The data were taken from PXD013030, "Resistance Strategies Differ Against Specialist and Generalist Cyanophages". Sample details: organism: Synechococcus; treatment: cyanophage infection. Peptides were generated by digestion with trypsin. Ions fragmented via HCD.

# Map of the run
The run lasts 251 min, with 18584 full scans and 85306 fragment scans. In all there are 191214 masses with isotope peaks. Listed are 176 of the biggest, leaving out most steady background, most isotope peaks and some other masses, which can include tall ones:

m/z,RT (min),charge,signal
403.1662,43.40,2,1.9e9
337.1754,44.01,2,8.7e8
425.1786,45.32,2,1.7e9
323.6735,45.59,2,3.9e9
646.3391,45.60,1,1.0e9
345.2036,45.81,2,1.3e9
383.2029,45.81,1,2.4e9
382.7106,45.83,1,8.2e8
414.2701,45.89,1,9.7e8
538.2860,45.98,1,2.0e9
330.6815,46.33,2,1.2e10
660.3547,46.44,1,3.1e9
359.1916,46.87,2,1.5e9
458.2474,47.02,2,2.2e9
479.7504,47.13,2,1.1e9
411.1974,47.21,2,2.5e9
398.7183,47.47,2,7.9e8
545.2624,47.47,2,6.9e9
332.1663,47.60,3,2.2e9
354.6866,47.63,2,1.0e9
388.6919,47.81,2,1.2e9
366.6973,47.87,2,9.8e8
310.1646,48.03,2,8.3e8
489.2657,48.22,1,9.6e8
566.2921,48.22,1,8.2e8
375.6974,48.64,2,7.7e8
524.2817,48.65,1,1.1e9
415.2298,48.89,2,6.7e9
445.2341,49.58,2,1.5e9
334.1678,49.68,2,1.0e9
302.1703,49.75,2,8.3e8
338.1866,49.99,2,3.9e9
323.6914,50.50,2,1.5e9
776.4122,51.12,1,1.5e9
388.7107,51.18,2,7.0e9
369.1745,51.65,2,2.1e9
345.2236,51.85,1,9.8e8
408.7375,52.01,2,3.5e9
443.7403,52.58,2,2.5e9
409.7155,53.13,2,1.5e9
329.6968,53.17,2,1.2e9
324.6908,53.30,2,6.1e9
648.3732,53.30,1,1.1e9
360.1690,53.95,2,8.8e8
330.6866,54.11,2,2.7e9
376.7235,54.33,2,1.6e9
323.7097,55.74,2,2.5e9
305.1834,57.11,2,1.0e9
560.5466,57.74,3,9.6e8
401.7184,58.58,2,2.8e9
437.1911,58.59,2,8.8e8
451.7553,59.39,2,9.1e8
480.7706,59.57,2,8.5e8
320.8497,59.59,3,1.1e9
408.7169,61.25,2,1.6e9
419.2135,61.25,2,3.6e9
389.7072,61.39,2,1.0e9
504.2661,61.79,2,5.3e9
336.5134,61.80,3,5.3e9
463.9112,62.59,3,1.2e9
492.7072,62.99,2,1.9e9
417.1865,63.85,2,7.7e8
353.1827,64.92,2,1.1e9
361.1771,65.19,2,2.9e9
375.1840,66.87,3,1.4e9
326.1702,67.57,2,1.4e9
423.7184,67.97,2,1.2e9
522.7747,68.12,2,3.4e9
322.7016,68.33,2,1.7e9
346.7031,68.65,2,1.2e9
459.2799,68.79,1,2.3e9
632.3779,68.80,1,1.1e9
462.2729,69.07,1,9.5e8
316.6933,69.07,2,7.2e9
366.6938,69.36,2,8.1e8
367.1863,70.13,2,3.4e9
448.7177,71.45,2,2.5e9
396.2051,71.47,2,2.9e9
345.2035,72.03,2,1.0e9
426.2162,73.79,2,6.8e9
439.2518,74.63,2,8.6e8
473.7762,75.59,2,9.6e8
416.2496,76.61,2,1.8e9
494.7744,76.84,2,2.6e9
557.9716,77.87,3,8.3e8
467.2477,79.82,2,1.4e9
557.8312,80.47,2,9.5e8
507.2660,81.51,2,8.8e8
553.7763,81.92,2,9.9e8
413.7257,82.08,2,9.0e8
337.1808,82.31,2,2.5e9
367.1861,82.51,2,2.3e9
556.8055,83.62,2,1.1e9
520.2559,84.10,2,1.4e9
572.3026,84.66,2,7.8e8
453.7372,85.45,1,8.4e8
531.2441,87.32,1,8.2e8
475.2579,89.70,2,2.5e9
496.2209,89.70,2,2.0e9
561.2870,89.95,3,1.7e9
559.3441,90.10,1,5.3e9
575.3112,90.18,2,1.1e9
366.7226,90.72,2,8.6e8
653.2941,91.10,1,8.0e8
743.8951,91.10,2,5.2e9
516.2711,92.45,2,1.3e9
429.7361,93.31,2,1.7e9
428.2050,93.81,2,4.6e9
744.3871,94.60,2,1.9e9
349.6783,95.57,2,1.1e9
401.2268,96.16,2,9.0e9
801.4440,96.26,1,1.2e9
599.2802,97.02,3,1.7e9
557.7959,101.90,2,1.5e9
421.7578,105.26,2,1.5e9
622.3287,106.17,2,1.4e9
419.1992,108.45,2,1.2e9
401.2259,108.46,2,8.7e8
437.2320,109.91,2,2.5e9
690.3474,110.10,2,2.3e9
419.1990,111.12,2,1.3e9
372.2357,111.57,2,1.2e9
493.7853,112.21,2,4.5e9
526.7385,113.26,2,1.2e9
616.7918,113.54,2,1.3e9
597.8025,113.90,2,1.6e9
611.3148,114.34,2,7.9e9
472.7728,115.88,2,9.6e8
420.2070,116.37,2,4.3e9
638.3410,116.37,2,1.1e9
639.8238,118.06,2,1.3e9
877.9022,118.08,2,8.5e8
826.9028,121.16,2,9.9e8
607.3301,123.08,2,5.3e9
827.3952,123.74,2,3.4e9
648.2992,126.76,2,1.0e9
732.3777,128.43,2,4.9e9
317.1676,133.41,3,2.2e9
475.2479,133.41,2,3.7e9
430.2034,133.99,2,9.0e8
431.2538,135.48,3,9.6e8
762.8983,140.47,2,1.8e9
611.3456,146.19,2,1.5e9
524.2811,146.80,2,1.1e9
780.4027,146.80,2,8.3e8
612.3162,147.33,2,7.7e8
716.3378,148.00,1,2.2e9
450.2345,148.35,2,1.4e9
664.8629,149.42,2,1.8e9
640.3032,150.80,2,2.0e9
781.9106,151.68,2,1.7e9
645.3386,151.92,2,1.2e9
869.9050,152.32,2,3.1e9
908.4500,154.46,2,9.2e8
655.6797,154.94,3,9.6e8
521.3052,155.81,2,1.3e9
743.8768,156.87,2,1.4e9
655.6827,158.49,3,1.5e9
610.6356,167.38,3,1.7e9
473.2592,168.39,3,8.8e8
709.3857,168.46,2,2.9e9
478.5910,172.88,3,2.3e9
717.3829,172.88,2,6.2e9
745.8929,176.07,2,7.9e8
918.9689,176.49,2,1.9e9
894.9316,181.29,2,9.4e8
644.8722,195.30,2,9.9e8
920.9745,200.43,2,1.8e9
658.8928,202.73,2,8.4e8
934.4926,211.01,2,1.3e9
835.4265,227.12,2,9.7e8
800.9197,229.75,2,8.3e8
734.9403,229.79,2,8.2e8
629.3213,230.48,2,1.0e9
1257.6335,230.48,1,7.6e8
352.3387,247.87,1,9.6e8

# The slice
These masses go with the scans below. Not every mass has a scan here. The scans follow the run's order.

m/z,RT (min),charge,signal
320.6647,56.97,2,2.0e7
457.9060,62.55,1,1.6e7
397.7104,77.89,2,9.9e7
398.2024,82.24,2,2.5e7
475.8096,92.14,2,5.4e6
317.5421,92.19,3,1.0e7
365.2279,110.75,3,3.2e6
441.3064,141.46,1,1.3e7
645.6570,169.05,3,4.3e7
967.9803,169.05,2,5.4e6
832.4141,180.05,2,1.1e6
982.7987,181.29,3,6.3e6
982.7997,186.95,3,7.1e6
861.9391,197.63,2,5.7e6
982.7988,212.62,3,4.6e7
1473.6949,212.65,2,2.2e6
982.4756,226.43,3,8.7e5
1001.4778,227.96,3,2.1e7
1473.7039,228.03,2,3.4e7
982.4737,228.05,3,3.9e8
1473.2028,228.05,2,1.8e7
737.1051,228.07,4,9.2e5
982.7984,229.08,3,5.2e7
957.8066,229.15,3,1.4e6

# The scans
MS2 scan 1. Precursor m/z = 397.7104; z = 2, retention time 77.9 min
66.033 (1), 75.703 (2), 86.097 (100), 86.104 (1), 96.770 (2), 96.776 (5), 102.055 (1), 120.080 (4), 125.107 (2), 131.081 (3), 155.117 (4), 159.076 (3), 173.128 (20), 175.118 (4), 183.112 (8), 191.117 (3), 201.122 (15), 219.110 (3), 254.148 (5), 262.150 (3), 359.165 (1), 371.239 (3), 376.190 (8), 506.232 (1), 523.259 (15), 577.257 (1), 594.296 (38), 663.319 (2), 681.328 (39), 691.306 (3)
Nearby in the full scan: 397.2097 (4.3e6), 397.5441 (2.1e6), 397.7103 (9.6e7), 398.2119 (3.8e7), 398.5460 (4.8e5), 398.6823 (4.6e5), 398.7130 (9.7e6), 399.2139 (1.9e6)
Shortlist:
1. LSAFNSR (confidence 0.80)
2. ISAFNSR (confidence 0.15)
Assigned peaks for the leading candidate:
m/z 175.12: y1
m/z 262.15: y2
m/z 376.19: y3
m/z 523.26: y4
m/z 594.30: y5
m/z 681.33: y6
m/z 201.12: b2
m/z 359.17: y3-NH3
m/z 506.23: y4-NH3
m/z 663.32: y6-H2O
m/z 183.11: b2-H2O
m/z 254.15: b3-H2O
m/z 173.13: a2
m/z 131.08: internal SA-CO
m/z 159.08: internal SA
m/z 191.12: internal AF-CO
m/z 219.11: internal AF
m/z 86.10: imm L/I
m/z 120.08: imm F

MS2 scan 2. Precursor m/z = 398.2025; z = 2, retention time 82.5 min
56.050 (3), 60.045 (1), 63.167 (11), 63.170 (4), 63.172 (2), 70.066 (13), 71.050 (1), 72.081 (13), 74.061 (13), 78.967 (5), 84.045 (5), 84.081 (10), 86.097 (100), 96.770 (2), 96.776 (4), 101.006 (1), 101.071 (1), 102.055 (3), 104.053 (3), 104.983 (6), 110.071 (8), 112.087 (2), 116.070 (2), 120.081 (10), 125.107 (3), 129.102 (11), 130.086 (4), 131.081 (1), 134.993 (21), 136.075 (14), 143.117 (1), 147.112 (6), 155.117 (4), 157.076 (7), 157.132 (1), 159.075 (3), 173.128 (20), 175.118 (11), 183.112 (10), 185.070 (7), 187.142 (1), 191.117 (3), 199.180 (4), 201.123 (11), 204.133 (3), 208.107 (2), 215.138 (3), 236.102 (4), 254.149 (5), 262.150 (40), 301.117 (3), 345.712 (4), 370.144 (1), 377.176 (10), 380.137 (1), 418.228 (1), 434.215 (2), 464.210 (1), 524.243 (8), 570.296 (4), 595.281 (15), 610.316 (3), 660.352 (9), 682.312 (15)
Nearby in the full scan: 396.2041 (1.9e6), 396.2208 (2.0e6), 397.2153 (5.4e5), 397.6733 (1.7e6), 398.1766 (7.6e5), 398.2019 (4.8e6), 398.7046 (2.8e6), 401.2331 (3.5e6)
Shortlist:
1. LSAFN[+0.9840]SR (confidence 0.95)
Assigned peaks:
m/z 175.12: y1
m/z 262.15: y2
m/z 377.18: y3
m/z 524.24: y4
m/z 595.28: y5
m/z 682.31: y6
m/z 201.12: b2
m/z 183.11: b2-H2O
m/z 254.15: b3-H2O
m/z 173.13: a2
m/z 131.08: internal SA-CO
m/z 159.08: internal SA
m/z 60.05: imm S
m/z 86.10: imm L/I
m/z 112.09: imm R-NH3
m/z 120.08: imm F

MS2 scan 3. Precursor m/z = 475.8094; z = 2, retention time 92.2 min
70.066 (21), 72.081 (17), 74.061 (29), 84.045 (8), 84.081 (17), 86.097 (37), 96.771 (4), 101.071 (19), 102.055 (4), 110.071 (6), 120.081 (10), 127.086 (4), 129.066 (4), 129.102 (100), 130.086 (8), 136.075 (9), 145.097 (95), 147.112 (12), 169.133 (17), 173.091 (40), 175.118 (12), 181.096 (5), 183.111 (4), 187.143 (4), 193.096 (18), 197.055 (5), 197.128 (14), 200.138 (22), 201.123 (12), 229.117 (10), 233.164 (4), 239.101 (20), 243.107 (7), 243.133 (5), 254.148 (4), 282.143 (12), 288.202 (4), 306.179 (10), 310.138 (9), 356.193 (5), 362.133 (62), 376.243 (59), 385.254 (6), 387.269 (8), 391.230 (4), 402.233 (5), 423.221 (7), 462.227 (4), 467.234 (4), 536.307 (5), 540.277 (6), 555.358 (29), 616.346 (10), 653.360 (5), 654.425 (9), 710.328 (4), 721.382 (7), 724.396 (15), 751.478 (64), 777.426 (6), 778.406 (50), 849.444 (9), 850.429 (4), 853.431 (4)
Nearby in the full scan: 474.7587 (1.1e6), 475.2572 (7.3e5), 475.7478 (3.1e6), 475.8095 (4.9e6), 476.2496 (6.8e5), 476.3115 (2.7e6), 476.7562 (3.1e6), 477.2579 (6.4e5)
Shortlist:
1. AKPVGLPLR (confidence 0.99)
Assigned peaks:
m/z 175.12: y1
m/z 288.20: y2
m/z 385.25: y3
m/z 555.36: y5
m/z 654.43: y6
m/z 751.48: y7
m/z 376.24: y7++
m/z 200.14: b2
m/z 183.11: b2-NH3
m/z 254.15: internal PVG
m/z 70.07: imm P
m/z 72.08: imm V
m/z 84.08: imm K-NH3
m/z 86.10: imm L/I

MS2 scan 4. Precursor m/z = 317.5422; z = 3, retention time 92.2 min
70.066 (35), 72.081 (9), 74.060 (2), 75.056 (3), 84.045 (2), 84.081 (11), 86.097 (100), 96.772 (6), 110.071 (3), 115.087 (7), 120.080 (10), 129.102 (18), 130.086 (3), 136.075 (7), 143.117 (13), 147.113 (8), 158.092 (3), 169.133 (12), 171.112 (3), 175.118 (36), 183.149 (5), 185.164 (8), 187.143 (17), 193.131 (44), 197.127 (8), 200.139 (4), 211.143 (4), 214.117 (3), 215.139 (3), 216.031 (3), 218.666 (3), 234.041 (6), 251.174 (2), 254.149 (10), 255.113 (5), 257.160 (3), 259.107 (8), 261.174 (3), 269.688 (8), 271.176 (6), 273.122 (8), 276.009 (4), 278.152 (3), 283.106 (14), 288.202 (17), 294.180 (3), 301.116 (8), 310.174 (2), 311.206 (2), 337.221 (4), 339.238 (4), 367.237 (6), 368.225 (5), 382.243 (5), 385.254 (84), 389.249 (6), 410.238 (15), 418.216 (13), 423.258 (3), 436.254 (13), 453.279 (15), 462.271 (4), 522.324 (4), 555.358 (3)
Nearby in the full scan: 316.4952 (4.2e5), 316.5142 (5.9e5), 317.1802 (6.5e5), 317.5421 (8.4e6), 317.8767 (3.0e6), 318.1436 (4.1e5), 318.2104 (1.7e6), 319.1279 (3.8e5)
The same neutral mass as scan 3, in a different charge state and at about the same time. The peaks in common include scan 3's b2, y1, y2, y3 and y5.
Shortlist:
1. AKPVGLPLR (confidence 0.99)
Assigned peaks:
m/z 175.12: y1
m/z 288.20: y2
m/z 385.25: y3
m/z 193.13: y3++
m/z 555.36: y5
m/z 200.14: b2
m/z 453.28: b5
m/z 158.09: y1-NH3
m/z 271.18: y2-NH3
m/z 368.23: y3-NH3
m/z 436.25: b5-NH3
m/z 143.12: internal GL-CO
m/z 169.13: internal PV-CO
m/z 171.11: internal GL
m/z 183.15: internal LP-CO
m/z 197.13: internal PV
m/z 211.14: internal LP
m/z 254.15: internal PVG
m/z 382.24: internal KPVG
m/z 70.07: imm P
m/z 72.08: imm V
m/z 84.08: imm K-NH3
m/z 86.10: imm L/I

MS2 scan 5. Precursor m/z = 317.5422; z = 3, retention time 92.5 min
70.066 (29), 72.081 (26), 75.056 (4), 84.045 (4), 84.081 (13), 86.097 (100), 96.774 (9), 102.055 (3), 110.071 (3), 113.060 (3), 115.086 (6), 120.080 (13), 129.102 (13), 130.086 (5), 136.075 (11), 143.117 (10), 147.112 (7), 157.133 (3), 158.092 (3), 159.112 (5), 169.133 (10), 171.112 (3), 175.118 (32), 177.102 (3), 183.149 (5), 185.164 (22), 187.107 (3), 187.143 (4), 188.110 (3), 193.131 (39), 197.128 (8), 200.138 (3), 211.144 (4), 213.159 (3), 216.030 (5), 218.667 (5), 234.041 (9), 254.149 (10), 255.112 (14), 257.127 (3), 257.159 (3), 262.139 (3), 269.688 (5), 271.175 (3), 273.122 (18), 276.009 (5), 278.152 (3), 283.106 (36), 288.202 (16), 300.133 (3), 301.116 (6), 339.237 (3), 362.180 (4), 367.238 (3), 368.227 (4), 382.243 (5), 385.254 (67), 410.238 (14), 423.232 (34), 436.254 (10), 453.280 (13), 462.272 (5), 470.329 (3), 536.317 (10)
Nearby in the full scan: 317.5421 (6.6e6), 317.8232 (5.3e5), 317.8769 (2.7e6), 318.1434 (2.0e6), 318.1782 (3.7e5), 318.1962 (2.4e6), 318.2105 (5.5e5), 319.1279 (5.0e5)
Same precursor as scan 4 and at about the same time. Recurring here: scan 4's b2, b5, y1, y2, y3 and y3++.
Shortlist:
1. AKPVGLPLR (confidence 0.95)
Assigned peaks:
m/z 175.12: y1
m/z 288.20: y2
m/z 385.25: y3
m/z 193.13: y3++
m/z 200.14: b2
m/z 453.28: b5
m/z 158.09: y1-NH3
m/z 271.18: y2-NH3
m/z 368.23: y3-NH3
m/z 436.25: b5-NH3
m/z 143.12: internal GL-CO
m/z 169.13: internal PV-CO
m/z 171.11: internal GL
m/z 183.15: internal LP-CO
m/z 197.13: internal PV
m/z 211.14: internal LP
m/z 254.15: internal PVG
m/z 382.24: internal KPVG
m/z 70.07: imm P
m/z 72.08: imm V
m/z 84.08: imm K-NH3
m/z 86.10: imm L/I

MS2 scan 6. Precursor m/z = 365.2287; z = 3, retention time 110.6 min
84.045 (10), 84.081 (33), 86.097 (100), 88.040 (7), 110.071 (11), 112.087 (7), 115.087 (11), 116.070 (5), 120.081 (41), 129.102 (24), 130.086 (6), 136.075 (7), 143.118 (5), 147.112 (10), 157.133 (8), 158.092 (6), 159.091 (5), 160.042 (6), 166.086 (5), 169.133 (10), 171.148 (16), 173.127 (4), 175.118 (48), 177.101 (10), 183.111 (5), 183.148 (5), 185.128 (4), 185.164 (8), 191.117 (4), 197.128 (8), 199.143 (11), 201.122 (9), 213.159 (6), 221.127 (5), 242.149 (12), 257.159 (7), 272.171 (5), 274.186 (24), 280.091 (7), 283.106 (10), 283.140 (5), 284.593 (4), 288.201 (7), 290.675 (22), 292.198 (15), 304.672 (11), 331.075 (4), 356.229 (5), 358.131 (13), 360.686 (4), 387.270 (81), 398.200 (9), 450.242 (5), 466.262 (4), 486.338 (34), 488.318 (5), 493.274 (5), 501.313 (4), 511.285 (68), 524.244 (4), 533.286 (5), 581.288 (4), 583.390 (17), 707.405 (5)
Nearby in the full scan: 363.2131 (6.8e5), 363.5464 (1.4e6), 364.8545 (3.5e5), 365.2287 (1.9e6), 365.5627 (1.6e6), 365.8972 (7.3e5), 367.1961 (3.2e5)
Shortlist:
1. DGKPLPVIVR (confidence 0.99)
Assigned peaks:
m/z 175.12: y1
m/z 274.19: y2
m/z 387.27: y3
m/z 486.34: y4
m/z 583.39: y5
m/z 292.20: y5++
m/z 398.20: b4
m/z 511.29: b5
m/z 304.67: b6++
m/z 707.41: b7
m/z 158.09: y1-NH3
m/z 257.16: y2-NH3
m/z 283.14: b3-H2O
m/z 493.27: b5-H2O
m/z 88.04: a1
m/z 169.13: internal PV-CO
m/z 185.16: internal VI-CO
m/z 197.13: internal PV
m/z 213.16: internal VI
m/z 84.08: imm K-NH3
m/z 86.10: imm L/I
m/z 112.09: imm R-NH3

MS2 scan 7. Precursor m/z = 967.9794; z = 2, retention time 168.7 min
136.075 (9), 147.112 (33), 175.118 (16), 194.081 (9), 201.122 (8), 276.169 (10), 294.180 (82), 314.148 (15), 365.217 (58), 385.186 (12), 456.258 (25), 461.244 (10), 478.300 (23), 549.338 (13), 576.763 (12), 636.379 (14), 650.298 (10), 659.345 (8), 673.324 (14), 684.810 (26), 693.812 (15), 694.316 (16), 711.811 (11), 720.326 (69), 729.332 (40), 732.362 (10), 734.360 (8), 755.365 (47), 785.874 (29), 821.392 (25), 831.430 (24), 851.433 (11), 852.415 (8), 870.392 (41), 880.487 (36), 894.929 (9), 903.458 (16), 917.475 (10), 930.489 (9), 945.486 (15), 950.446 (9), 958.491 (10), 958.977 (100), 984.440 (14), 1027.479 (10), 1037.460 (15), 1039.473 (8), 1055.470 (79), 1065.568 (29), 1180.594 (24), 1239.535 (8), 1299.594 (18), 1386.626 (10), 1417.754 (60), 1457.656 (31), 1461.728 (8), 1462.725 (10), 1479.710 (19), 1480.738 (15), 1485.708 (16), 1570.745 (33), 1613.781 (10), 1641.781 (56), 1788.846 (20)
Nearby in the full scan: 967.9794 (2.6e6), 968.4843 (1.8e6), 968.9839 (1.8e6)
Shortlist:
1. EAVRPSDDNAPFSALAFK (confidence 0.99)
Assigned peaks:
m/z 147.11: y1
m/z 294.18: y2
m/z 365.22: y3
m/z 478.30: y4
m/z 549.34: y5
m/z 880.49: y8
m/z 1065.57: y10
m/z 1180.59: y11
m/z 1479.71: y14
m/z 903.46: y17++
m/z 456.26: b4
m/z 755.37: b7
m/z 870.39: b8
m/z 984.44: b9
m/z 1055.47: b10
m/z 576.76: b11++
m/z 1299.59: b12
m/z 650.30: b12++
m/z 1386.63: b13
m/z 693.81: b13++
m/z 1457.66: b14
m/z 729.33: b14++
m/z 1570.75: b15
m/z 785.87: b15++
m/z 1641.78: b16
m/z 821.39: b16++
m/z 1788.85: b17
m/z 894.93: b17++
m/z 276.17: y2-H2O
m/z 1037.46: b10-H2O
m/z 684.81: b13-H2O++
m/z 720.33: b14-H2O++
m/z 1027.48: a10
m/z 1613.78: a16
m/z 958.98: parent-H2O++
m/z 694.32: b13++ M+1

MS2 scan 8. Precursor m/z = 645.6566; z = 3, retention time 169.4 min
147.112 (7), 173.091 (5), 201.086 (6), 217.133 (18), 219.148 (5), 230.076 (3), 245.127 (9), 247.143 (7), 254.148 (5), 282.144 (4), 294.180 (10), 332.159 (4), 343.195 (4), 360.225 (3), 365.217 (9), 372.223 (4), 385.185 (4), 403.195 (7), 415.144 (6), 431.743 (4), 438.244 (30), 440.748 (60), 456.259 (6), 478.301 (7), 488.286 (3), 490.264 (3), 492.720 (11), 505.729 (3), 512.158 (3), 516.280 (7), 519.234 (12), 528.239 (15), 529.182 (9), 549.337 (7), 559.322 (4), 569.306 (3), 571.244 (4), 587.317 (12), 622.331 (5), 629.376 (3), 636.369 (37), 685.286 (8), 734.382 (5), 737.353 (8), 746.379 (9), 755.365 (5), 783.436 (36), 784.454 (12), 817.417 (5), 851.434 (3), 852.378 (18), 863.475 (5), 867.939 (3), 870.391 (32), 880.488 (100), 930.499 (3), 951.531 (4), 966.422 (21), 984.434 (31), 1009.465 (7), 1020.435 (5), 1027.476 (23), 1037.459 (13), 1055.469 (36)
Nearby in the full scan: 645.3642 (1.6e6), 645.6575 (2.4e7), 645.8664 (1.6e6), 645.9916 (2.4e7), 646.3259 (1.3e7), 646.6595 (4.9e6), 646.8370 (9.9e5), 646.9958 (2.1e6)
Same neutral mass as scan 7, at another charge. The peaks in common include scan 7's b9, b10, y1, y2, y3, y4, y5 and y8.
Shortlist:
1. EAVRPSDDNAPFSALAFK (confidence 0.99)
Assigned peaks:
m/z 147.11: y1
m/z 294.18: y2
m/z 365.22: y3
m/z 478.30: y4
m/z 549.34: y5
m/z 636.37: y6
m/z 783.44: y7
m/z 880.49: y8
m/z 440.75: y8++
m/z 951.53: y9
m/z 867.94: y16++
m/z 201.09: b2
m/z 456.26: b4
m/z 755.37: b7
m/z 870.39: b8
m/z 984.43: b9
m/z 492.72: b9++
m/z 1055.47: b10
m/z 528.24: b10++
m/z 431.74: y8-H2O++
m/z 282.14: b3-H2O
m/z 438.24: b4-H2O
m/z 622.33: b6-H2O
m/z 737.35: b7-H2O
m/z 852.38: b8-H2O
m/z 966.42: b9-H2O
m/z 1037.46: b10-H2O
m/z 519.23: b10-H2O++
m/z 173.09: a2
m/z 1027.48: a10
m/z 217.13: internal PF-CO
m/z 230.08: internal DN
m/z 245.13: internal PF
m/z 332.16: internal PFS
m/z 343.20: internal SALA
m/z 403.20: internal APFS
m/z 415.14: internal PSDD
m/z 516.28: internal PFSAL
m/z 587.32: internal PFSALA

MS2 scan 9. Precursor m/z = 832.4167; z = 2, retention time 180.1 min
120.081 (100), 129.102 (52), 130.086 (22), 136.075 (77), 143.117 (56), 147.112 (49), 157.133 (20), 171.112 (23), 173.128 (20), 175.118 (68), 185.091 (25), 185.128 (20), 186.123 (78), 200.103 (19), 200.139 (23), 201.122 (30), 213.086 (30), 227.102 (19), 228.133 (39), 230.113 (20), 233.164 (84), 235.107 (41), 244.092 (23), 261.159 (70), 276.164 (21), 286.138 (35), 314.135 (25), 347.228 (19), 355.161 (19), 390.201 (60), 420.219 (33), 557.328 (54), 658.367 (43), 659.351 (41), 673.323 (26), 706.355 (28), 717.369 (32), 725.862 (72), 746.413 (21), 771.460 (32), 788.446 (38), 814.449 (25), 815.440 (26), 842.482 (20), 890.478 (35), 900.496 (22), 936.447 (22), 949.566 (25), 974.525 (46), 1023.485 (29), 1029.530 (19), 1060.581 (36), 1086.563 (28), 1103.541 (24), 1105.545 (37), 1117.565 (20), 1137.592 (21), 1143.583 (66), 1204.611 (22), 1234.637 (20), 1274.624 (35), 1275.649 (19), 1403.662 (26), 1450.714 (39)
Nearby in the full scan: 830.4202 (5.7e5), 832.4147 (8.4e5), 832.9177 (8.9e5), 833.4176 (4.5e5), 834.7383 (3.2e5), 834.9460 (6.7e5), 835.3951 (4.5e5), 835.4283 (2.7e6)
Shortlist:
1. LFEMGGEEITPEIAK (confidence 0.99)
Assigned peaks:
m/z 147.11: y1
m/z 557.33: y5
m/z 658.37: y6
m/z 771.46: y7
m/z 900.50: y8
m/z 1029.53: y9
m/z 1086.56: y10
m/z 1143.58: y11
m/z 1274.62: y12
m/z 1403.66: y13
m/z 261.16: b2
m/z 390.20: b3
m/z 129.10: y1-H2O
m/z 130.09: y1-NH3
m/z 200.14: y2-H2O
m/z 201.12: y2-NH3
m/z 233.16: a2
m/z 244.09: internal GGE
m/z 120.08: imm F

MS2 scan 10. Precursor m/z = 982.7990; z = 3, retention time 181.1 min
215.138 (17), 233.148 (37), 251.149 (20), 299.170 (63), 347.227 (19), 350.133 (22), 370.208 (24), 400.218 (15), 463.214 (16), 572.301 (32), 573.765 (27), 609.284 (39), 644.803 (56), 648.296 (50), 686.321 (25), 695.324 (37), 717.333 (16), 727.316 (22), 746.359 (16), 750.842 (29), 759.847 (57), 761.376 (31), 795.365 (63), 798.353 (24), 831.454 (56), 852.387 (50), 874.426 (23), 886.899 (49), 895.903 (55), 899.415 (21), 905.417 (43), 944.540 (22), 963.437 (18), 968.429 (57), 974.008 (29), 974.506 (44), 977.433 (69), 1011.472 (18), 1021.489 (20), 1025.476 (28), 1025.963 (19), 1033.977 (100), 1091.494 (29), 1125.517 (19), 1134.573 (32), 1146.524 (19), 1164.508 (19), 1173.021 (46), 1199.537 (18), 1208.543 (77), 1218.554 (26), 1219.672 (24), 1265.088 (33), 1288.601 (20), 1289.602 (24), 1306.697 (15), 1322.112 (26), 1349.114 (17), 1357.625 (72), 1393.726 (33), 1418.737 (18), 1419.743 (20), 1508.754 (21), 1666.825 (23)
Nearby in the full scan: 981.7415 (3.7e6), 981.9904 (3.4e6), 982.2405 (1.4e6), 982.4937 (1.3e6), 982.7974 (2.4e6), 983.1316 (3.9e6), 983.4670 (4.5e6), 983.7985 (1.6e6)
Shortlist:
1. HIQSNHGLSGDAATEANSYIN[+0.9840]YAINALT (confidence 0.98)
Assigned peaks:
m/z 233.15: y2
m/z 899.42: y26+++
m/z 251.15: b2
m/z 717.33: b6
m/z 1146.52: b11
m/z 573.77: b11++
m/z 609.28: b12++
m/z 1288.60: b13
m/z 644.80: b13++
m/z 695.32: b14++
m/z 759.85: b15++
m/z 795.37: b16++
m/z 852.39: b17++
m/z 895.90: b18++
m/z 977.43: b19++
m/z 1033.98: b20++
m/z 1091.49: b21++
m/z 1173.02: b22++
m/z 1208.54: b23++
m/z 1265.09: b24++
m/z 1322.11: b25++
m/z 1357.63: b26++
m/z 215.14: y2-H2O
m/z 400.22: y4-H2O
m/z 686.32: b14-H2O++
m/z 750.84: b15-H2O++
m/z 886.90: b18-H2O++
m/z 968.43: b19-H2O++
m/z 1164.51: b22-NH3++
m/z 1349.11: b26-NH3++
m/z 299.17: internal AIN
m/z 350.13: internal N[+0.9840]YA
m/z 370.21: internal AINA
m/z 463.21: internal IN[+0.9840]YA
m/z 1289.60: b13 M+1

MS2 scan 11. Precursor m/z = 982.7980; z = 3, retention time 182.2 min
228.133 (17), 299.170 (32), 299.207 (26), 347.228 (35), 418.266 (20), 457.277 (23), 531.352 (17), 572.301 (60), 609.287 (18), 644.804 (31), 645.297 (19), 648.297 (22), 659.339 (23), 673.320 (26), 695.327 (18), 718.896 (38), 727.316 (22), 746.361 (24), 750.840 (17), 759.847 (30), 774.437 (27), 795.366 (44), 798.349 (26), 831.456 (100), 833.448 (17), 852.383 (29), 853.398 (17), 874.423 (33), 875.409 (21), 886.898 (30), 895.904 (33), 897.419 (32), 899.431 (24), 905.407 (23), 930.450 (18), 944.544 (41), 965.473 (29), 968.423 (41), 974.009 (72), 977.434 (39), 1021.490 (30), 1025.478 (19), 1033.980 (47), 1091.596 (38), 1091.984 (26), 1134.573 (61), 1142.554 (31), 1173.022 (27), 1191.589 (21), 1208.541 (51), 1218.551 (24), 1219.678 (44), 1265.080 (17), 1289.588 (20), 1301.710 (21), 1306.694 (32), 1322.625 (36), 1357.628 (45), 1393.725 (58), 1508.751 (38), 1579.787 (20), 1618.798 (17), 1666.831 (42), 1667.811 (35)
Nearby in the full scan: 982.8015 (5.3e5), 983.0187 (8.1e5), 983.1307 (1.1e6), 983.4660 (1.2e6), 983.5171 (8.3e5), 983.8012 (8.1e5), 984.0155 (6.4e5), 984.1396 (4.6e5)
Same precursor as scan 10. Shared peaks include that scan's b17++, b18++, b19++, b20++, b22++, b23++, b24++ and b26++.
Shortlist:
1. HIQSNHGLSGDAATEANSYIN[+0.9840]YAINALT (confidence 0.85)
Assigned peaks:
m/z 609.29: b12++
m/z 644.80: b13++
m/z 695.33: b14++
m/z 759.85: b15++
m/z 795.37: b16++
m/z 852.38: b17++
m/z 895.90: b18++
m/z 977.43: b19++
m/z 1033.98: b20++
m/z 1173.02: b22++
m/z 1208.54: b23++
m/z 1265.08: b24++
m/z 1357.63: b26++
m/z 750.84: b15-H2O++
m/z 886.90: b18-H2O++
m/z 968.42: b19-H2O++
m/z 299.17: internal AIN

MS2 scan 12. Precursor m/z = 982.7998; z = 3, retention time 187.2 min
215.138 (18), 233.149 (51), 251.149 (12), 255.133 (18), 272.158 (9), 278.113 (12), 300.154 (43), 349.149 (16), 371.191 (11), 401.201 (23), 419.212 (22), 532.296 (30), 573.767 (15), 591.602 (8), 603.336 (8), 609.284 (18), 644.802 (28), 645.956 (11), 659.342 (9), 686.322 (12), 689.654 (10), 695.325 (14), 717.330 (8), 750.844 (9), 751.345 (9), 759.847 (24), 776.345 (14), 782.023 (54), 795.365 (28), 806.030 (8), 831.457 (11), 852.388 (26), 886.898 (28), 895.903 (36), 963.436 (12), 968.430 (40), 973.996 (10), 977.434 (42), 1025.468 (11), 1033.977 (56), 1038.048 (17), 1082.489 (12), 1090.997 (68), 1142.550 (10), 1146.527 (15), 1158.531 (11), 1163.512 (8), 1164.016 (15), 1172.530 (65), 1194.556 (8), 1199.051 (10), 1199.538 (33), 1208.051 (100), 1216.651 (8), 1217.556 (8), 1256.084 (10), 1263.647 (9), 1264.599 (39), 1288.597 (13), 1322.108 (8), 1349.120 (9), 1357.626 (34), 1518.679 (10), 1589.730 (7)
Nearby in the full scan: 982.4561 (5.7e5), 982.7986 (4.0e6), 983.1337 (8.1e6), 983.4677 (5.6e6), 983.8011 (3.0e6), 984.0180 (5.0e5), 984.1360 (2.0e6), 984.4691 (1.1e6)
Same precursor as scan 10, but 6 min later. A modification may sit on another residue here, which would move the fragments between the two sites. Shared peaks include that scan's b16++, b17++, b18++, b19++, b20++, b25++, b26++ and y2.
Shortlist:
1. HIQSNHGLSGDAATEANSYINYAIN[+0.9840]ALT (confidence 0.98)
Assigned peaks:
m/z 233.15: y2
m/z 419.21: y4
m/z 532.30: y5
m/z 603.34: y6
m/z 251.15: b2
m/z 1146.53: b11
m/z 573.77: b11++
m/z 1217.56: b12
m/z 609.28: b12++
m/z 1288.60: b13
m/z 644.80: b13++
m/z 695.33: b14++
m/z 1518.68: b15
m/z 759.85: b15++
m/z 1589.73: b16
m/z 795.37: b16++
m/z 852.39: b17++
m/z 895.90: b18++
m/z 977.43: b19++
m/z 1033.98: b20++
m/z 1091.00: b21++
m/z 1172.53: b22++
m/z 1208.05: b23++
m/z 1264.60: b24++
m/z 1322.11: b25++
m/z 1357.63: b26++
m/z 215.14: y2-H2O
m/z 401.20: y4-H2O
m/z 686.32: b14-H2O++
m/z 750.84: b15-H2O++
m/z 886.90: b18-H2O++
m/z 968.43: b19-H2O++
m/z 1025.47: b20-NH3++
m/z 1082.49: b21-NH3++
m/z 1164.02: b22-NH3++
m/z 1199.05: b23-H2O++
m/z 1256.08: b24-NH3++
m/z 1349.12: b26-NH3++
m/z 278.11: internal NY
m/z 300.15: internal AIN[+0.9840]
m/z 349.15: internal NYA
m/z 371.19: internal AIN[+0.9840]A
m/z 751.35: b15-H2O++ M+1

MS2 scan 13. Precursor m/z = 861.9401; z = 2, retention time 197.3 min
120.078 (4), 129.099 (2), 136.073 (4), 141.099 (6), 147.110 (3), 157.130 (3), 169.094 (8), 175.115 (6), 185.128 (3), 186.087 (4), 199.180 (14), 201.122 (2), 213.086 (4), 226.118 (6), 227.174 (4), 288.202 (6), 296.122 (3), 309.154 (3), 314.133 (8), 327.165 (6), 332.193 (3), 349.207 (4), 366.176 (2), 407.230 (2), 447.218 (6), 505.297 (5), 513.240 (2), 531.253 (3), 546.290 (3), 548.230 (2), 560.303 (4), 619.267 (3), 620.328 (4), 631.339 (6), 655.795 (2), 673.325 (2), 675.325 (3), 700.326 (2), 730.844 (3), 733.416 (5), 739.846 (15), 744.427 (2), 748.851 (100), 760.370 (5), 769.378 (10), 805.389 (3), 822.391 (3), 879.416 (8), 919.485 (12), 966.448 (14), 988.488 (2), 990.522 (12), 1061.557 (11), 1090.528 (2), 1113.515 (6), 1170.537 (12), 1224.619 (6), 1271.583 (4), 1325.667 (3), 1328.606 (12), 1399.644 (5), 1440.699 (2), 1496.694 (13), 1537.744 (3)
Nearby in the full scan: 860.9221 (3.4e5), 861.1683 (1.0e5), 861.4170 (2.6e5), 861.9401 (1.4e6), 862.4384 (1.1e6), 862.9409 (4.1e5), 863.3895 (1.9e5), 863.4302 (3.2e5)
Shortlist:
1. LIPAGTGFSGFEEELR (confidence 0.99)
Assigned peaks:
m/z 288.20: y2
m/z 546.29: y4
m/z 675.33: y5
m/z 822.39: y6
m/z 879.42: y7
m/z 966.45: y8
m/z 1113.52: y9
m/z 1170.54: y10
m/z 1271.58: y11
m/z 1328.61: y12
m/z 1399.64: y13
m/z 700.33: y13++
m/z 1496.69: y14
m/z 748.85: y14++
m/z 805.39: y15++
m/z 227.17: b2
m/z 655.80: y12-H2O++
m/z 739.85: y14-H2O++
m/z 199.18: a2
m/z 226.12: internal PAG
m/z 327.17: internal PAGT
m/z 531.25: internal PAGTGF
m/z 120.08: imm F

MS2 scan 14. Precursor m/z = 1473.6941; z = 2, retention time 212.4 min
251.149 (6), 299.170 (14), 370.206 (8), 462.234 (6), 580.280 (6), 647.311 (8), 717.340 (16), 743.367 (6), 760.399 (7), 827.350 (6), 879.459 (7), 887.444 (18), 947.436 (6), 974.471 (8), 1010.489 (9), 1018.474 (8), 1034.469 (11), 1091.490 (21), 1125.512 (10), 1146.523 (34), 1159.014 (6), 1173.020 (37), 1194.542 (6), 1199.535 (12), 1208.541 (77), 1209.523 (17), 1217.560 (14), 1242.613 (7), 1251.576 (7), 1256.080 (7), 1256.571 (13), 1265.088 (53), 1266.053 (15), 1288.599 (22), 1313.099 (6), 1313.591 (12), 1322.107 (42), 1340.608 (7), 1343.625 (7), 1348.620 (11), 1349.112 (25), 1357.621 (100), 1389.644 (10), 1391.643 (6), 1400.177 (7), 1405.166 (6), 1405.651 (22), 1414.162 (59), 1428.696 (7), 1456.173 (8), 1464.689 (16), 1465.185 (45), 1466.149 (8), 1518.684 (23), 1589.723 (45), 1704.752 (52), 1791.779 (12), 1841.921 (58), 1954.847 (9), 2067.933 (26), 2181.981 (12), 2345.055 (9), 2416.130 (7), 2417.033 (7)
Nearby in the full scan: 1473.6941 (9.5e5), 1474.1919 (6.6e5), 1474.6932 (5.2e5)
The same neutral mass as scan 11, at another charge, but 30 min later. A modification may sit on another residue here, which would move the fragments between the two sites. Shared peaks include that scan's b22++, b23++, b24++ and b26++.
Shortlist:
1. HIQSNHGLSGDAATEAN[+0.9840]SYINYAINALT (confidence 0.99)
Assigned peaks:
m/z 879.46: y8
m/z 1428.70: y13
m/z 1348.62: y26++
m/z 1405.17: y27++
m/z 251.15: b2
m/z 580.28: b5
m/z 717.34: b6
m/z 887.44: b8
m/z 974.47: b9
m/z 1146.52: b11
m/z 1217.56: b12
m/z 1288.60: b13
m/z 1389.64: b14
m/z 1518.68: b15
m/z 1589.72: b16
m/z 1704.75: b17
m/z 1791.78: b18
m/z 1954.85: b19
m/z 2067.93: b20
m/z 1034.47: b20++
m/z 2181.98: b21
m/z 1091.49: b21++
m/z 1173.02: b22++
m/z 1208.54: b23++
m/z 1265.09: b24++
m/z 1322.11: b25++
m/z 1357.62: b26++
m/z 1414.16: b27++
m/z 1256.08: b24-H2O++
m/z 1256.57: b24-NH3++
m/z 1313.10: b25-H2O++
m/z 1313.59: b25-NH3++
m/z 1349.11: b26-NH3++
m/z 1405.65: b27-NH3++
m/z 1464.69: parent-H2O++
m/z 1465.19: parent-NH3++
m/z 299.17: internal AIN
m/z 370.21: internal AINA
m/z 462.23: internal INYA

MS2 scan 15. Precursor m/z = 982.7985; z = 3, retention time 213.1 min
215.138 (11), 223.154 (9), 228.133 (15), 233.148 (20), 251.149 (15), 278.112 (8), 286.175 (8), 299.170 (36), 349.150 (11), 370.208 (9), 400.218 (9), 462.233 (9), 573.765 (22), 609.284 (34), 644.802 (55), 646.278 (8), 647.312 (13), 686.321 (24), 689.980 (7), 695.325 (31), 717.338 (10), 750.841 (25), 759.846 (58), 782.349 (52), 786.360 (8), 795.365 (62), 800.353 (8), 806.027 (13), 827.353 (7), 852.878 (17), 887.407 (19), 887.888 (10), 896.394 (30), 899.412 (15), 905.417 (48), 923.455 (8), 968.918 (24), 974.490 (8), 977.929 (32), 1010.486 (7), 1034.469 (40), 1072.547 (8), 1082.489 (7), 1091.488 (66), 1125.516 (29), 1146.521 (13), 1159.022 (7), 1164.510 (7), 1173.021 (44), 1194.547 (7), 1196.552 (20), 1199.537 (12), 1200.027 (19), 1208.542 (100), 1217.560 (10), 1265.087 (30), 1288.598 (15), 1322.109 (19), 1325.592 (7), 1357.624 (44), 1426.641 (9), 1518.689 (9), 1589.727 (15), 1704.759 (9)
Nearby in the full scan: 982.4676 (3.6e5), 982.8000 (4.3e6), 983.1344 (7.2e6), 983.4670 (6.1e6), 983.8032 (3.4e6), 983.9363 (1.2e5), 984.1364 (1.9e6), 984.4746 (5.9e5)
The same neutral mass as scan 14, at another charge. Shared peaks include that scan's b17, b20++, b21++, b22++, b23++, b24++, b25++ and b26++.
Shortlist:
1. HIQSNHGLSGDAATEAN[+0.9840]SYINYAINALT (confidence 0.99)
Assigned peaks:
m/z 233.15: y2
m/z 899.41: y26+++
m/z 251.15: b2
m/z 717.34: b6
m/z 1146.52: b11
m/z 573.77: b11++
m/z 1217.56: b12
m/z 609.28: b12++
m/z 1288.60: b13
m/z 644.80: b13++
m/z 695.33: b14++
m/z 1518.69: b15
m/z 759.85: b15++
m/z 1589.73: b16
m/z 795.37: b16++
m/z 1704.76: b17
m/z 852.88: b17++
m/z 896.39: b18++
m/z 977.93: b19++
m/z 1034.47: b20++
m/z 1091.49: b21++
m/z 1173.02: b22++
m/z 1208.54: b23++
m/z 1265.09: b24++
m/z 1322.11: b25++
m/z 1357.62: b26++
m/z 215.14: y2-H2O
m/z 286.18: y3-H2O
m/z 400.22: y4-H2O
m/z 686.32: b14-H2O++
m/z 750.84: b15-H2O++
m/z 786.36: b16-H2O++
m/z 887.89: b18-NH3++
m/z 968.92: b19-H2O++
m/z 1082.49: b21-H2O++
m/z 1164.51: b22-NH3++
m/z 1200.03: b23-NH3++
m/z 223.15: a2
m/z 228.13: internal IN
m/z 278.11: internal NY
m/z 299.17: internal AIN
m/z 349.15: internal NYA
m/z 370.21: internal AINA
m/z 462.23: internal INYA

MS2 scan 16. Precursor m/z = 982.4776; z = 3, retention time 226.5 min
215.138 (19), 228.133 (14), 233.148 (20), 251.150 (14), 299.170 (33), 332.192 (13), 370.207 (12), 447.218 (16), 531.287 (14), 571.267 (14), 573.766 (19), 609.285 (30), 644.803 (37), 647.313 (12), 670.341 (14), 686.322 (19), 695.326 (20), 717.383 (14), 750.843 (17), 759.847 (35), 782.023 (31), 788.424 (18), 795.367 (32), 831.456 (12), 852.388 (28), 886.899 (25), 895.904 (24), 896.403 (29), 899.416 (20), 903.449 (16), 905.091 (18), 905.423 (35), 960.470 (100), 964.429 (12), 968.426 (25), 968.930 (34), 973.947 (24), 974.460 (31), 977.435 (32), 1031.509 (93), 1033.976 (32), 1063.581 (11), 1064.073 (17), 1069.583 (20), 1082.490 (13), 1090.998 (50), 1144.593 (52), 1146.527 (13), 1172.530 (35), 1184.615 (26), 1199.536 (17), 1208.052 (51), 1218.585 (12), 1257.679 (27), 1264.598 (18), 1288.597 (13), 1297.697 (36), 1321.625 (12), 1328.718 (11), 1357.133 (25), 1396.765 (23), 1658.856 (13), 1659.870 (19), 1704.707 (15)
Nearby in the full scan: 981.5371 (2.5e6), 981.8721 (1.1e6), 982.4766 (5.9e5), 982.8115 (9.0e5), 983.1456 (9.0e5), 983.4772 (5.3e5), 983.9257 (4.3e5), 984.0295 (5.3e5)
Compared with scan 11, the neutral mass is about 0.96 Da lighter. Recurring here: that scan's b13++, b14++, b15++, b16++, b17++, b18++, b19++ and b20++. Shifted by that mass, divided by the ion's charge: that scan's b22++ to 1172.53, b23++ to 1208.05, b24++ to 1264.60, b26++ to 1357.13.
Shortlist:
1. HIQSNHGLSGDAATEANSYINYAINALT (confidence 0.90)
Assigned peaks:
m/z 233.15: y2
m/z 251.15: b2
m/z 1146.53: b11
m/z 573.77: b11++
m/z 609.29: b12++
m/z 1288.60: b13
m/z 644.80: b13++
m/z 695.33: b14++
m/z 759.85: b15++
m/z 795.37: b16++
m/z 852.39: b17++
m/z 895.90: b18++
m/z 977.44: b19++
m/z 1033.98: b20++
m/z 1091.00: b21++
m/z 1172.53: b22++
m/z 1208.05: b23++
m/z 1264.60: b24++
m/z 1357.13: b26++
m/z 215.14: y2-H2O
m/z 686.32: b14-H2O++
m/z 750.84: b15-H2O++
m/z 886.90: b18-H2O++
m/z 968.43: b19-H2O++
m/z 968.93: b19-NH3++
m/z 1082.49: b21-NH3++
m/z 228.13: internal IN
m/z 299.17: internal AIN
m/z 370.21: internal AINA
m/z 896.40: b18++ M+1

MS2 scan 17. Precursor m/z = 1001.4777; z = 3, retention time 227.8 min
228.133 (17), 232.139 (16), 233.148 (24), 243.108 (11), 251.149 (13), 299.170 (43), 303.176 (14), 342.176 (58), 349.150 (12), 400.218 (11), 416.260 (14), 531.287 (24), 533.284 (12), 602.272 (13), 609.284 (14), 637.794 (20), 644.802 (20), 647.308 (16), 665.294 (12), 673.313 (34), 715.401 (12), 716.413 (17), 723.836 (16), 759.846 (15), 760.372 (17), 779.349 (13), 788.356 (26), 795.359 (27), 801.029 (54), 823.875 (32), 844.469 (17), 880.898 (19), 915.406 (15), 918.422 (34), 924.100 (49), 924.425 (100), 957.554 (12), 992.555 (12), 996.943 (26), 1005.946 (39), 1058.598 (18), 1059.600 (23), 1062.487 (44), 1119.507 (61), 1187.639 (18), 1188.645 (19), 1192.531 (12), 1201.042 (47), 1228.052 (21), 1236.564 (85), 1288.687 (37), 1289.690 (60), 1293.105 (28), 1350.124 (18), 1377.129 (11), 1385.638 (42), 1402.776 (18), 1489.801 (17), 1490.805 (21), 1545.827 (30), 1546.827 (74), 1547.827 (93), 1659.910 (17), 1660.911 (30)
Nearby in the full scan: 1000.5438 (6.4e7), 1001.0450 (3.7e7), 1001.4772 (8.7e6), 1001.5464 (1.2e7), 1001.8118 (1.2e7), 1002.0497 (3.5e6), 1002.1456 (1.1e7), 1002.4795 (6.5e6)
Relative to scan 16, this peptide measures about 57.00 Da heavier. The peaks in common include scan 16's b2 and y2. Shifted by that mass, divided by the ion's charge: that scan's b11++ to 602.27, b12++ to 637.79, b13++ to 673.31, b14++ to 723.84, b15++ to 788.36.
Shortlist:
1. HIQSNH[+57.0215]GLSGDAATEANSYINYAINALT (confidence 0.50)
2. HIQSNHGLSGD[+57.0215]AATEANSYINYAINALT (confidence 0.10)
Assigned peaks for the leading candidate:
m/z 233.15: y2
m/z 251.15: b2
m/z 602.27: b11++
m/z 637.79: b12++
m/z 673.31: b13++
m/z 723.84: b14++
m/z 788.36: b15++
m/z 823.88: b16++
m/z 880.90: b17++
m/z 924.43: b18++
m/z 1005.95: b19++
m/z 1062.49: b20++
m/z 1119.51: b21++
m/z 1201.04: b22++
m/z 1236.56: b23++
m/z 1293.11: b24++
m/z 1350.12: b25++
m/z 1385.64: b26++
m/z 400.22: y4-H2O
m/z 779.35: b15-H2O++
m/z 915.41: b18-H2O++
m/z 996.94: b19-H2O++
m/z 1192.53: b22-NH3++
m/z 1228.05: b23-NH3++
m/z 1377.13: b26-NH3++
m/z 228.13: internal IN
m/z 299.17: internal AIN
m/z 349.15: internal NYA

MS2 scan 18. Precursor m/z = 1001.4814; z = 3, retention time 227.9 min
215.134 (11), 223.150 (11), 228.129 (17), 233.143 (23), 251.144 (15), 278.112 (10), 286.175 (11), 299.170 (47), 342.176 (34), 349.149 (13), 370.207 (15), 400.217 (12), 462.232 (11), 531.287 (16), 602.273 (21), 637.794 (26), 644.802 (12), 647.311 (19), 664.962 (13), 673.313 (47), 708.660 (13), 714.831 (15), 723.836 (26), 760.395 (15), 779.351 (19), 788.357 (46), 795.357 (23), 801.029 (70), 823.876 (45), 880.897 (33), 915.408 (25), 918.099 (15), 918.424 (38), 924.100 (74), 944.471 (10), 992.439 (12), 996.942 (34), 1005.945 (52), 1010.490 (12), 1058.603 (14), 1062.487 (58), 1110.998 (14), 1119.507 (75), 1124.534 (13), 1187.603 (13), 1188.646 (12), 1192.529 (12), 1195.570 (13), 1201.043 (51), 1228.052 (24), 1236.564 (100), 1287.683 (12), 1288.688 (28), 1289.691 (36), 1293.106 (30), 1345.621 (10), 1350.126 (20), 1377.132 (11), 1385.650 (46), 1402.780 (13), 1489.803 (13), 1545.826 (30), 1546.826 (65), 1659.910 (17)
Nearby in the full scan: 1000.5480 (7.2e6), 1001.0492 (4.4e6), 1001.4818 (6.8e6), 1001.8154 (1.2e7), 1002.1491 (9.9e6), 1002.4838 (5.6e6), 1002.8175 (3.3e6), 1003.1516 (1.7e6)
Shortlist:
1. HIQSNH[+57.0215]GLSGDAATEANSYINYAINALT (confidence 0.45)
2. H[+57.0215]IQSNHGLSGDAATEANSYINYAINALT (confidence 0.15)
Assigned peaks for the leading candidate:
m/z 918.10: y26+++
m/z 944.47: b8
m/z 602.27: b11++
m/z 637.79: b12++
m/z 1345.62: b13
m/z 673.31: b13++
m/z 723.84: b14++
m/z 788.36: b15++
m/z 823.88: b16++
m/z 880.90: b17++
m/z 1005.95: b19++
m/z 1062.49: b20++
m/z 1119.51: b21++
m/z 1201.04: b22++
m/z 1236.56: b23++
m/z 1293.11: b24++
m/z 1350.13: b25++
m/z 1385.65: b26++
m/z 286.18: y3-H2O
m/z 400.22: y4-H2O
m/z 714.83: b14-H2O++
m/z 779.35: b15-H2O++
m/z 915.41: b18-H2O++
m/z 996.94: b19-H2O++
m/z 1111.00: b21-NH3++
m/z 1192.53: b22-NH3++
m/z 1228.05: b23-NH3++
m/z 1377.13: b26-NH3++
m/z 278.11: internal NY
m/z 299.17: internal AIN
m/z 349.15: internal NYA
m/z 370.21: internal AINA
m/z 462.23: internal INYA

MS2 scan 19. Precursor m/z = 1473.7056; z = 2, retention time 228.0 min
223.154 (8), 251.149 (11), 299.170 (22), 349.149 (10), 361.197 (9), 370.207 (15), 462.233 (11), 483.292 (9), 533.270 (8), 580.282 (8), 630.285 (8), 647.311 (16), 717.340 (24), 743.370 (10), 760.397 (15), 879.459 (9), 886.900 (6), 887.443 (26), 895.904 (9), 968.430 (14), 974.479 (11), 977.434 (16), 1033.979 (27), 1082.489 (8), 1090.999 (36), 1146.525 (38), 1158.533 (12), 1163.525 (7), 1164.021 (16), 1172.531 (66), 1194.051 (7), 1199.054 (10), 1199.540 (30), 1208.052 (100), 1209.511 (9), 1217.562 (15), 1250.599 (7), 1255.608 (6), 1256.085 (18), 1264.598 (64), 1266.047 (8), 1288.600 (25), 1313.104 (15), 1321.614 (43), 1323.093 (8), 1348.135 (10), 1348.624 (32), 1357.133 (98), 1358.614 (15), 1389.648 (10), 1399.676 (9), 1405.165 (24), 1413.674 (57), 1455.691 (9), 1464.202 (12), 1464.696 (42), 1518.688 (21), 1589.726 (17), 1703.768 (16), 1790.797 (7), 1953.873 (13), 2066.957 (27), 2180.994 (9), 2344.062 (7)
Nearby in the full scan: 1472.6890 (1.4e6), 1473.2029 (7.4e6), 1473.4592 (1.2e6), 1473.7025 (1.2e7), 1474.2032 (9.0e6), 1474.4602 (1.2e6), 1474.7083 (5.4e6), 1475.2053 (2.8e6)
Shortlist:
1. HIQSNHGLSGDAATEANSYINYAINALT picked at isotope +1 (confidence 0.99)
Assigned peaks:
m/z 879.46: y8
m/z 1348.14: y26++
m/z 251.15: b2
m/z 580.28: b5
m/z 717.34: b6
m/z 887.44: b8
m/z 974.48: b9
m/z 1146.53: b11
m/z 1217.56: b12
m/z 1288.60: b13
m/z 1389.65: b14
m/z 1518.69: b15
m/z 1589.73: b16
m/z 1703.77: b17
m/z 1790.80: b18
m/z 895.90: b18++
m/z 1953.87: b19
m/z 977.43: b19++
m/z 2066.96: b20
m/z 1033.98: b20++
m/z 2180.99: b21
m/z 1091.00: b21++
m/z 2344.06: b22
m/z 1172.53: b22++
m/z 1208.05: b23++
m/z 1264.60: b24++
m/z 1321.61: b25++
m/z 1357.13: b26++
m/z 1413.67: b27++
m/z 361.20: b3-H2O
m/z 886.90: b18-H2O++
m/z 968.43: b19-H2O++
m/z 1082.49: b21-NH3++
m/z 1163.53: b22-H2O++
m/z 1164.02: b22-NH3++
m/z 1199.05: b23-H2O++
m/z 1256.09: b24-NH3++
m/z 1313.10: b25-NH3++
m/z 1348.62: b26-NH3++
m/z 1405.17: b27-NH3++
m/z 223.15: a2
m/z 1464.20: parent-H2O++
m/z 1464.70: parent-NH3++
m/z 299.17: internal AIN
m/z 349.15: internal NYA
m/z 370.21: internal AINA
m/z 462.23: internal INYA

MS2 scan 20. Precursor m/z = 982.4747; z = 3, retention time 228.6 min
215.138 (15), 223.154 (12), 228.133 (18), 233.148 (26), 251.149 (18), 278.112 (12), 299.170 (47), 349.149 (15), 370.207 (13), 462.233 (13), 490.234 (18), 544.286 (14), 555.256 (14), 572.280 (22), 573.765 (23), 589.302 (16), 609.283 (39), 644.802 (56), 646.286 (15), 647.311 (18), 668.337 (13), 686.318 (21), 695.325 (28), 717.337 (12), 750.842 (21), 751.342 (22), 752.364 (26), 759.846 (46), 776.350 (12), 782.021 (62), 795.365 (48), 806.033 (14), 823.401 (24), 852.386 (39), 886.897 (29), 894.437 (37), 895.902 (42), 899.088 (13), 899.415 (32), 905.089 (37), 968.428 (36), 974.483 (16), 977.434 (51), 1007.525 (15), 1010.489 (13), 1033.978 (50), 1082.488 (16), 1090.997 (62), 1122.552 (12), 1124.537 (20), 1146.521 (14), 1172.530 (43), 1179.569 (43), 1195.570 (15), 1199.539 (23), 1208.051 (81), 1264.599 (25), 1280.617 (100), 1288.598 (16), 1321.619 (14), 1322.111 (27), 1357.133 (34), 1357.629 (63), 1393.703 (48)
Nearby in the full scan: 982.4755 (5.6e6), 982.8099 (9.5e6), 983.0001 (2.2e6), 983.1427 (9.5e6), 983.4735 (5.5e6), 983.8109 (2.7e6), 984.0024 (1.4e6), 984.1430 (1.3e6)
The same precursor as scan 16, but 2 min later. Recurring here: that scan's b19++, b20++, b21++, b22++, b23++, b24++, b26++ and y2.
Shortlist:
1. HIQSNHGLSGDAATEANSYINYAINALT (confidence 0.99)
Assigned peaks:
m/z 233.15: y2
m/z 899.09: y26+++
m/z 251.15: b2
m/z 717.34: b6
m/z 974.48: b9
m/z 1146.52: b11
m/z 573.77: b11++
m/z 609.28: b12++
m/z 1288.60: b13
m/z 644.80: b13++
m/z 695.33: b14++
m/z 759.85: b15++
m/z 795.37: b16++
m/z 852.39: b17++
m/z 895.90: b18++
m/z 977.43: b19++
m/z 1033.98: b20++
m/z 1091.00: b21++
m/z 1172.53: b22++
m/z 1208.05: b23++
m/z 1264.60: b24++
m/z 1321.62: b25++
m/z 1357.13: b26++
m/z 215.14: y2-H2O
m/z 686.32: b14-H2O++
m/z 750.84: b15-H2O++
m/z 886.90: b18-H2O++
m/z 968.43: b19-H2O++
m/z 1082.49: b21-NH3++
m/z 223.15: a2
m/z 228.13: internal IN
m/z 278.11: internal NY
m/z 299.17: internal AIN
m/z 349.15: internal NYA
m/z 370.21: internal AINA
m/z 462.23: internal INYA
m/z 751.34: b15-H2O++ M+1
m/z 899.42: y26+++ M+1
m/z 1322.11: b25++ M+1
m/z 1357.63: b26++ M+1

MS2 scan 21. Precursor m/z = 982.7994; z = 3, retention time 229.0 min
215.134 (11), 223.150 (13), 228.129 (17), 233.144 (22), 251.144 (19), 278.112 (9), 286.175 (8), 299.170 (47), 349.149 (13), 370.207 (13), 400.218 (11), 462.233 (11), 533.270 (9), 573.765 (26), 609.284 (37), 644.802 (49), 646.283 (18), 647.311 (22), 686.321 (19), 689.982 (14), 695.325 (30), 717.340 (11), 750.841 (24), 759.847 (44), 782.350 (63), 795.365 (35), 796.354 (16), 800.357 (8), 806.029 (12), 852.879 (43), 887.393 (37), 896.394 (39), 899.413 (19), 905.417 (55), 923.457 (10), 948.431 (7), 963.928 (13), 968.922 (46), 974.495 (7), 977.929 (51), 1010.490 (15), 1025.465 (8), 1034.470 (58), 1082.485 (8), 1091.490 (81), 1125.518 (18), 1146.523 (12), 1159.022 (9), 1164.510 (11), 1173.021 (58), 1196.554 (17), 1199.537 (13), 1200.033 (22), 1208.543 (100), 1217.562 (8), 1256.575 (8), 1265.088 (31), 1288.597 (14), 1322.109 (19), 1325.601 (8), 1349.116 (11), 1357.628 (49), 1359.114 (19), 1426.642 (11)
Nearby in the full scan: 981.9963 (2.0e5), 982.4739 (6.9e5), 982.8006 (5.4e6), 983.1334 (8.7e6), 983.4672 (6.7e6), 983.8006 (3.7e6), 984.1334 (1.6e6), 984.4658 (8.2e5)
The same precursor as scan 10, but 48 min later. A modification may sit on another residue here, which would move the fragments between the two sites. Recurring here: scan 10's b16++, b21++, b22++, b23++, b24++, b25++, b26++ and y26+++.
Shortlist:
1. HIQSNHGLSGDAATEAN[+0.9840]SYINYAINALT (confidence 0.98)
Assigned peaks:
m/z 899.41: y26+++
m/z 717.34: b6
m/z 1146.52: b11
m/z 573.77: b11++
m/z 1217.56: b12
m/z 609.28: b12++
m/z 1288.60: b13
m/z 644.80: b13++
m/z 695.33: b14++
m/z 759.85: b15++
m/z 795.37: b16++
m/z 852.88: b17++
m/z 896.39: b18++
m/z 977.93: b19++
m/z 1034.47: b20++
m/z 1091.49: b21++
m/z 1173.02: b22++
m/z 1208.54: b23++
m/z 1265.09: b24++
m/z 1322.11: b25++
m/z 1357.63: b26++
m/z 286.18: y3-H2O
m/z 400.22: y4-H2O
m/z 686.32: b14-H2O++
m/z 750.84: b15-H2O++
m/z 887.39: b18-H2O++
m/z 968.92: b19-H2O++
m/z 1025.47: b20-H2O++
m/z 1082.49: b21-H2O++
m/z 1164.51: b22-NH3++
m/z 1200.03: b23-NH3++
m/z 1256.58: b24-NH3++
m/z 1349.12: b26-NH3++
m/z 278.11: internal NY
m/z 299.17: internal AIN
m/z 349.15: internal NYA
m/z 370.21: internal AINA
m/z 462.23: internal INYA

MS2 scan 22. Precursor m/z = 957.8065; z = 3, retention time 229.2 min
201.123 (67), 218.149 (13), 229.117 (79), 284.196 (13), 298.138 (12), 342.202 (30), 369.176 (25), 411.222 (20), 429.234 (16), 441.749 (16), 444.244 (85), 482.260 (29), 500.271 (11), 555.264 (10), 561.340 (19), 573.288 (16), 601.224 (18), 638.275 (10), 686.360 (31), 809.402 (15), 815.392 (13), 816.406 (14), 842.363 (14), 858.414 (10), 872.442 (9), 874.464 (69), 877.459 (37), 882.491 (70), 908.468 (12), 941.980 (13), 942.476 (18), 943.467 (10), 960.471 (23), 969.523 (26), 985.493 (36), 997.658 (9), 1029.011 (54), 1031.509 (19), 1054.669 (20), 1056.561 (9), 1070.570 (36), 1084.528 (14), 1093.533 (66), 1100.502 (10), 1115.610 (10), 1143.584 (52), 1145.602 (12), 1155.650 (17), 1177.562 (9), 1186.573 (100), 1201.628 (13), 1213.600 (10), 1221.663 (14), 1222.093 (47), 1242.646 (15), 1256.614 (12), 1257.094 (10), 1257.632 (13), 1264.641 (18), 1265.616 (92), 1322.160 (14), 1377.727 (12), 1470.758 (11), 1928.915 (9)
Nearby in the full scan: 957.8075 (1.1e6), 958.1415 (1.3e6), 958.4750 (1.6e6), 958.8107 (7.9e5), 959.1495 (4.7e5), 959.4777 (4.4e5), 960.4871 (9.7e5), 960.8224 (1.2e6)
Shortlist:
1. DLLSAWESSEPLRDAMTSPVLEPEAK (confidence 0.99)
Assigned peaks:
m/z 218.15: y2
m/z 444.24: y4
m/z 573.29: y5
m/z 882.49: y8
m/z 441.75: y8++
m/z 969.52: y9
m/z 1070.57: y10
m/z 877.46: y16++
m/z 941.98: y17++
m/z 985.49: y18++
m/z 1029.01: y19++
m/z 1186.57: y21++
m/z 1222.09: y22++
m/z 1265.62: y23++
m/z 1322.16: y24++
m/z 229.12: b2
m/z 342.20: b3
m/z 429.23: b4
m/z 500.27: b5
m/z 815.39: b7
m/z 1093.53: b20++
m/z 1177.56: y21-H2O++
m/z 1256.61: y23-H2O++
m/z 1257.09: y23-NH3++
m/z 411.22: b4-H2O
m/z 482.26: b5-H2O
m/z 1084.53: b20-H2O++
m/z 201.12: a2
m/z 298.14: internal PEA
m/z 942.48: y17++ M+1

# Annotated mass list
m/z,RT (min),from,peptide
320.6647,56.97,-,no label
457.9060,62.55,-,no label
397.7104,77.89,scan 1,LSAFNSR (I or L uncertain)
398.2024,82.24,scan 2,LSAFN[+0.9840]SR
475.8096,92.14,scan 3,AKPVGLPLR
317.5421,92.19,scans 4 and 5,AKPVGLPLR
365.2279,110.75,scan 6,DGKPLPVIVR
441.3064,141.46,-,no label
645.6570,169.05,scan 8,EAVRPSDDNAPFSALAFK
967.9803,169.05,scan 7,EAVRPSDDNAPFSALAFK
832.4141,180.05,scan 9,LFEMGGEEITPEIAK
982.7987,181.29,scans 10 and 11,HIQSNHGLSGDAATEANSYIN[+0.9840]YAINALT
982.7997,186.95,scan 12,HIQSNHGLSGDAATEANSYINYAIN[+0.9840]ALT
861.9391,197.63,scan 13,LIPAGTGFSGFEEELR
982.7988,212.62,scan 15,HIQSNHGLSGDAATEAN[+0.9840]SYINYAINALT
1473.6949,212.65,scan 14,HIQSNHGLSGDAATEAN[+0.9840]SYINYAINALT
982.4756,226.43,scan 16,HIQSNHGLSGDAATEANSYINYAINALT
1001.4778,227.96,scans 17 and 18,HIQSNH[+57.0215]GLSGDAATEANSYINYAINALT (uncertain)
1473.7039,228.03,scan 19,HIQSNHGLSGDAATEANSYINYAINALT picked at isotope +1
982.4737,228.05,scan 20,HIQSNHGLSGDAATEANSYINYAINALT
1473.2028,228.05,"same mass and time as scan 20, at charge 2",HIQSNHGLSGDAATEANSYINYAINALT
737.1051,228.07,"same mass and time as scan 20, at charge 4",HIQSNHGLSGDAATEANSYINYAINALT
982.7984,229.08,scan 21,HIQSNHGLSGDAATEAN[+0.9840]SYINYAINALT
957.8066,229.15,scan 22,DLLSAWESSEPLRDAMTSPVLEPEAK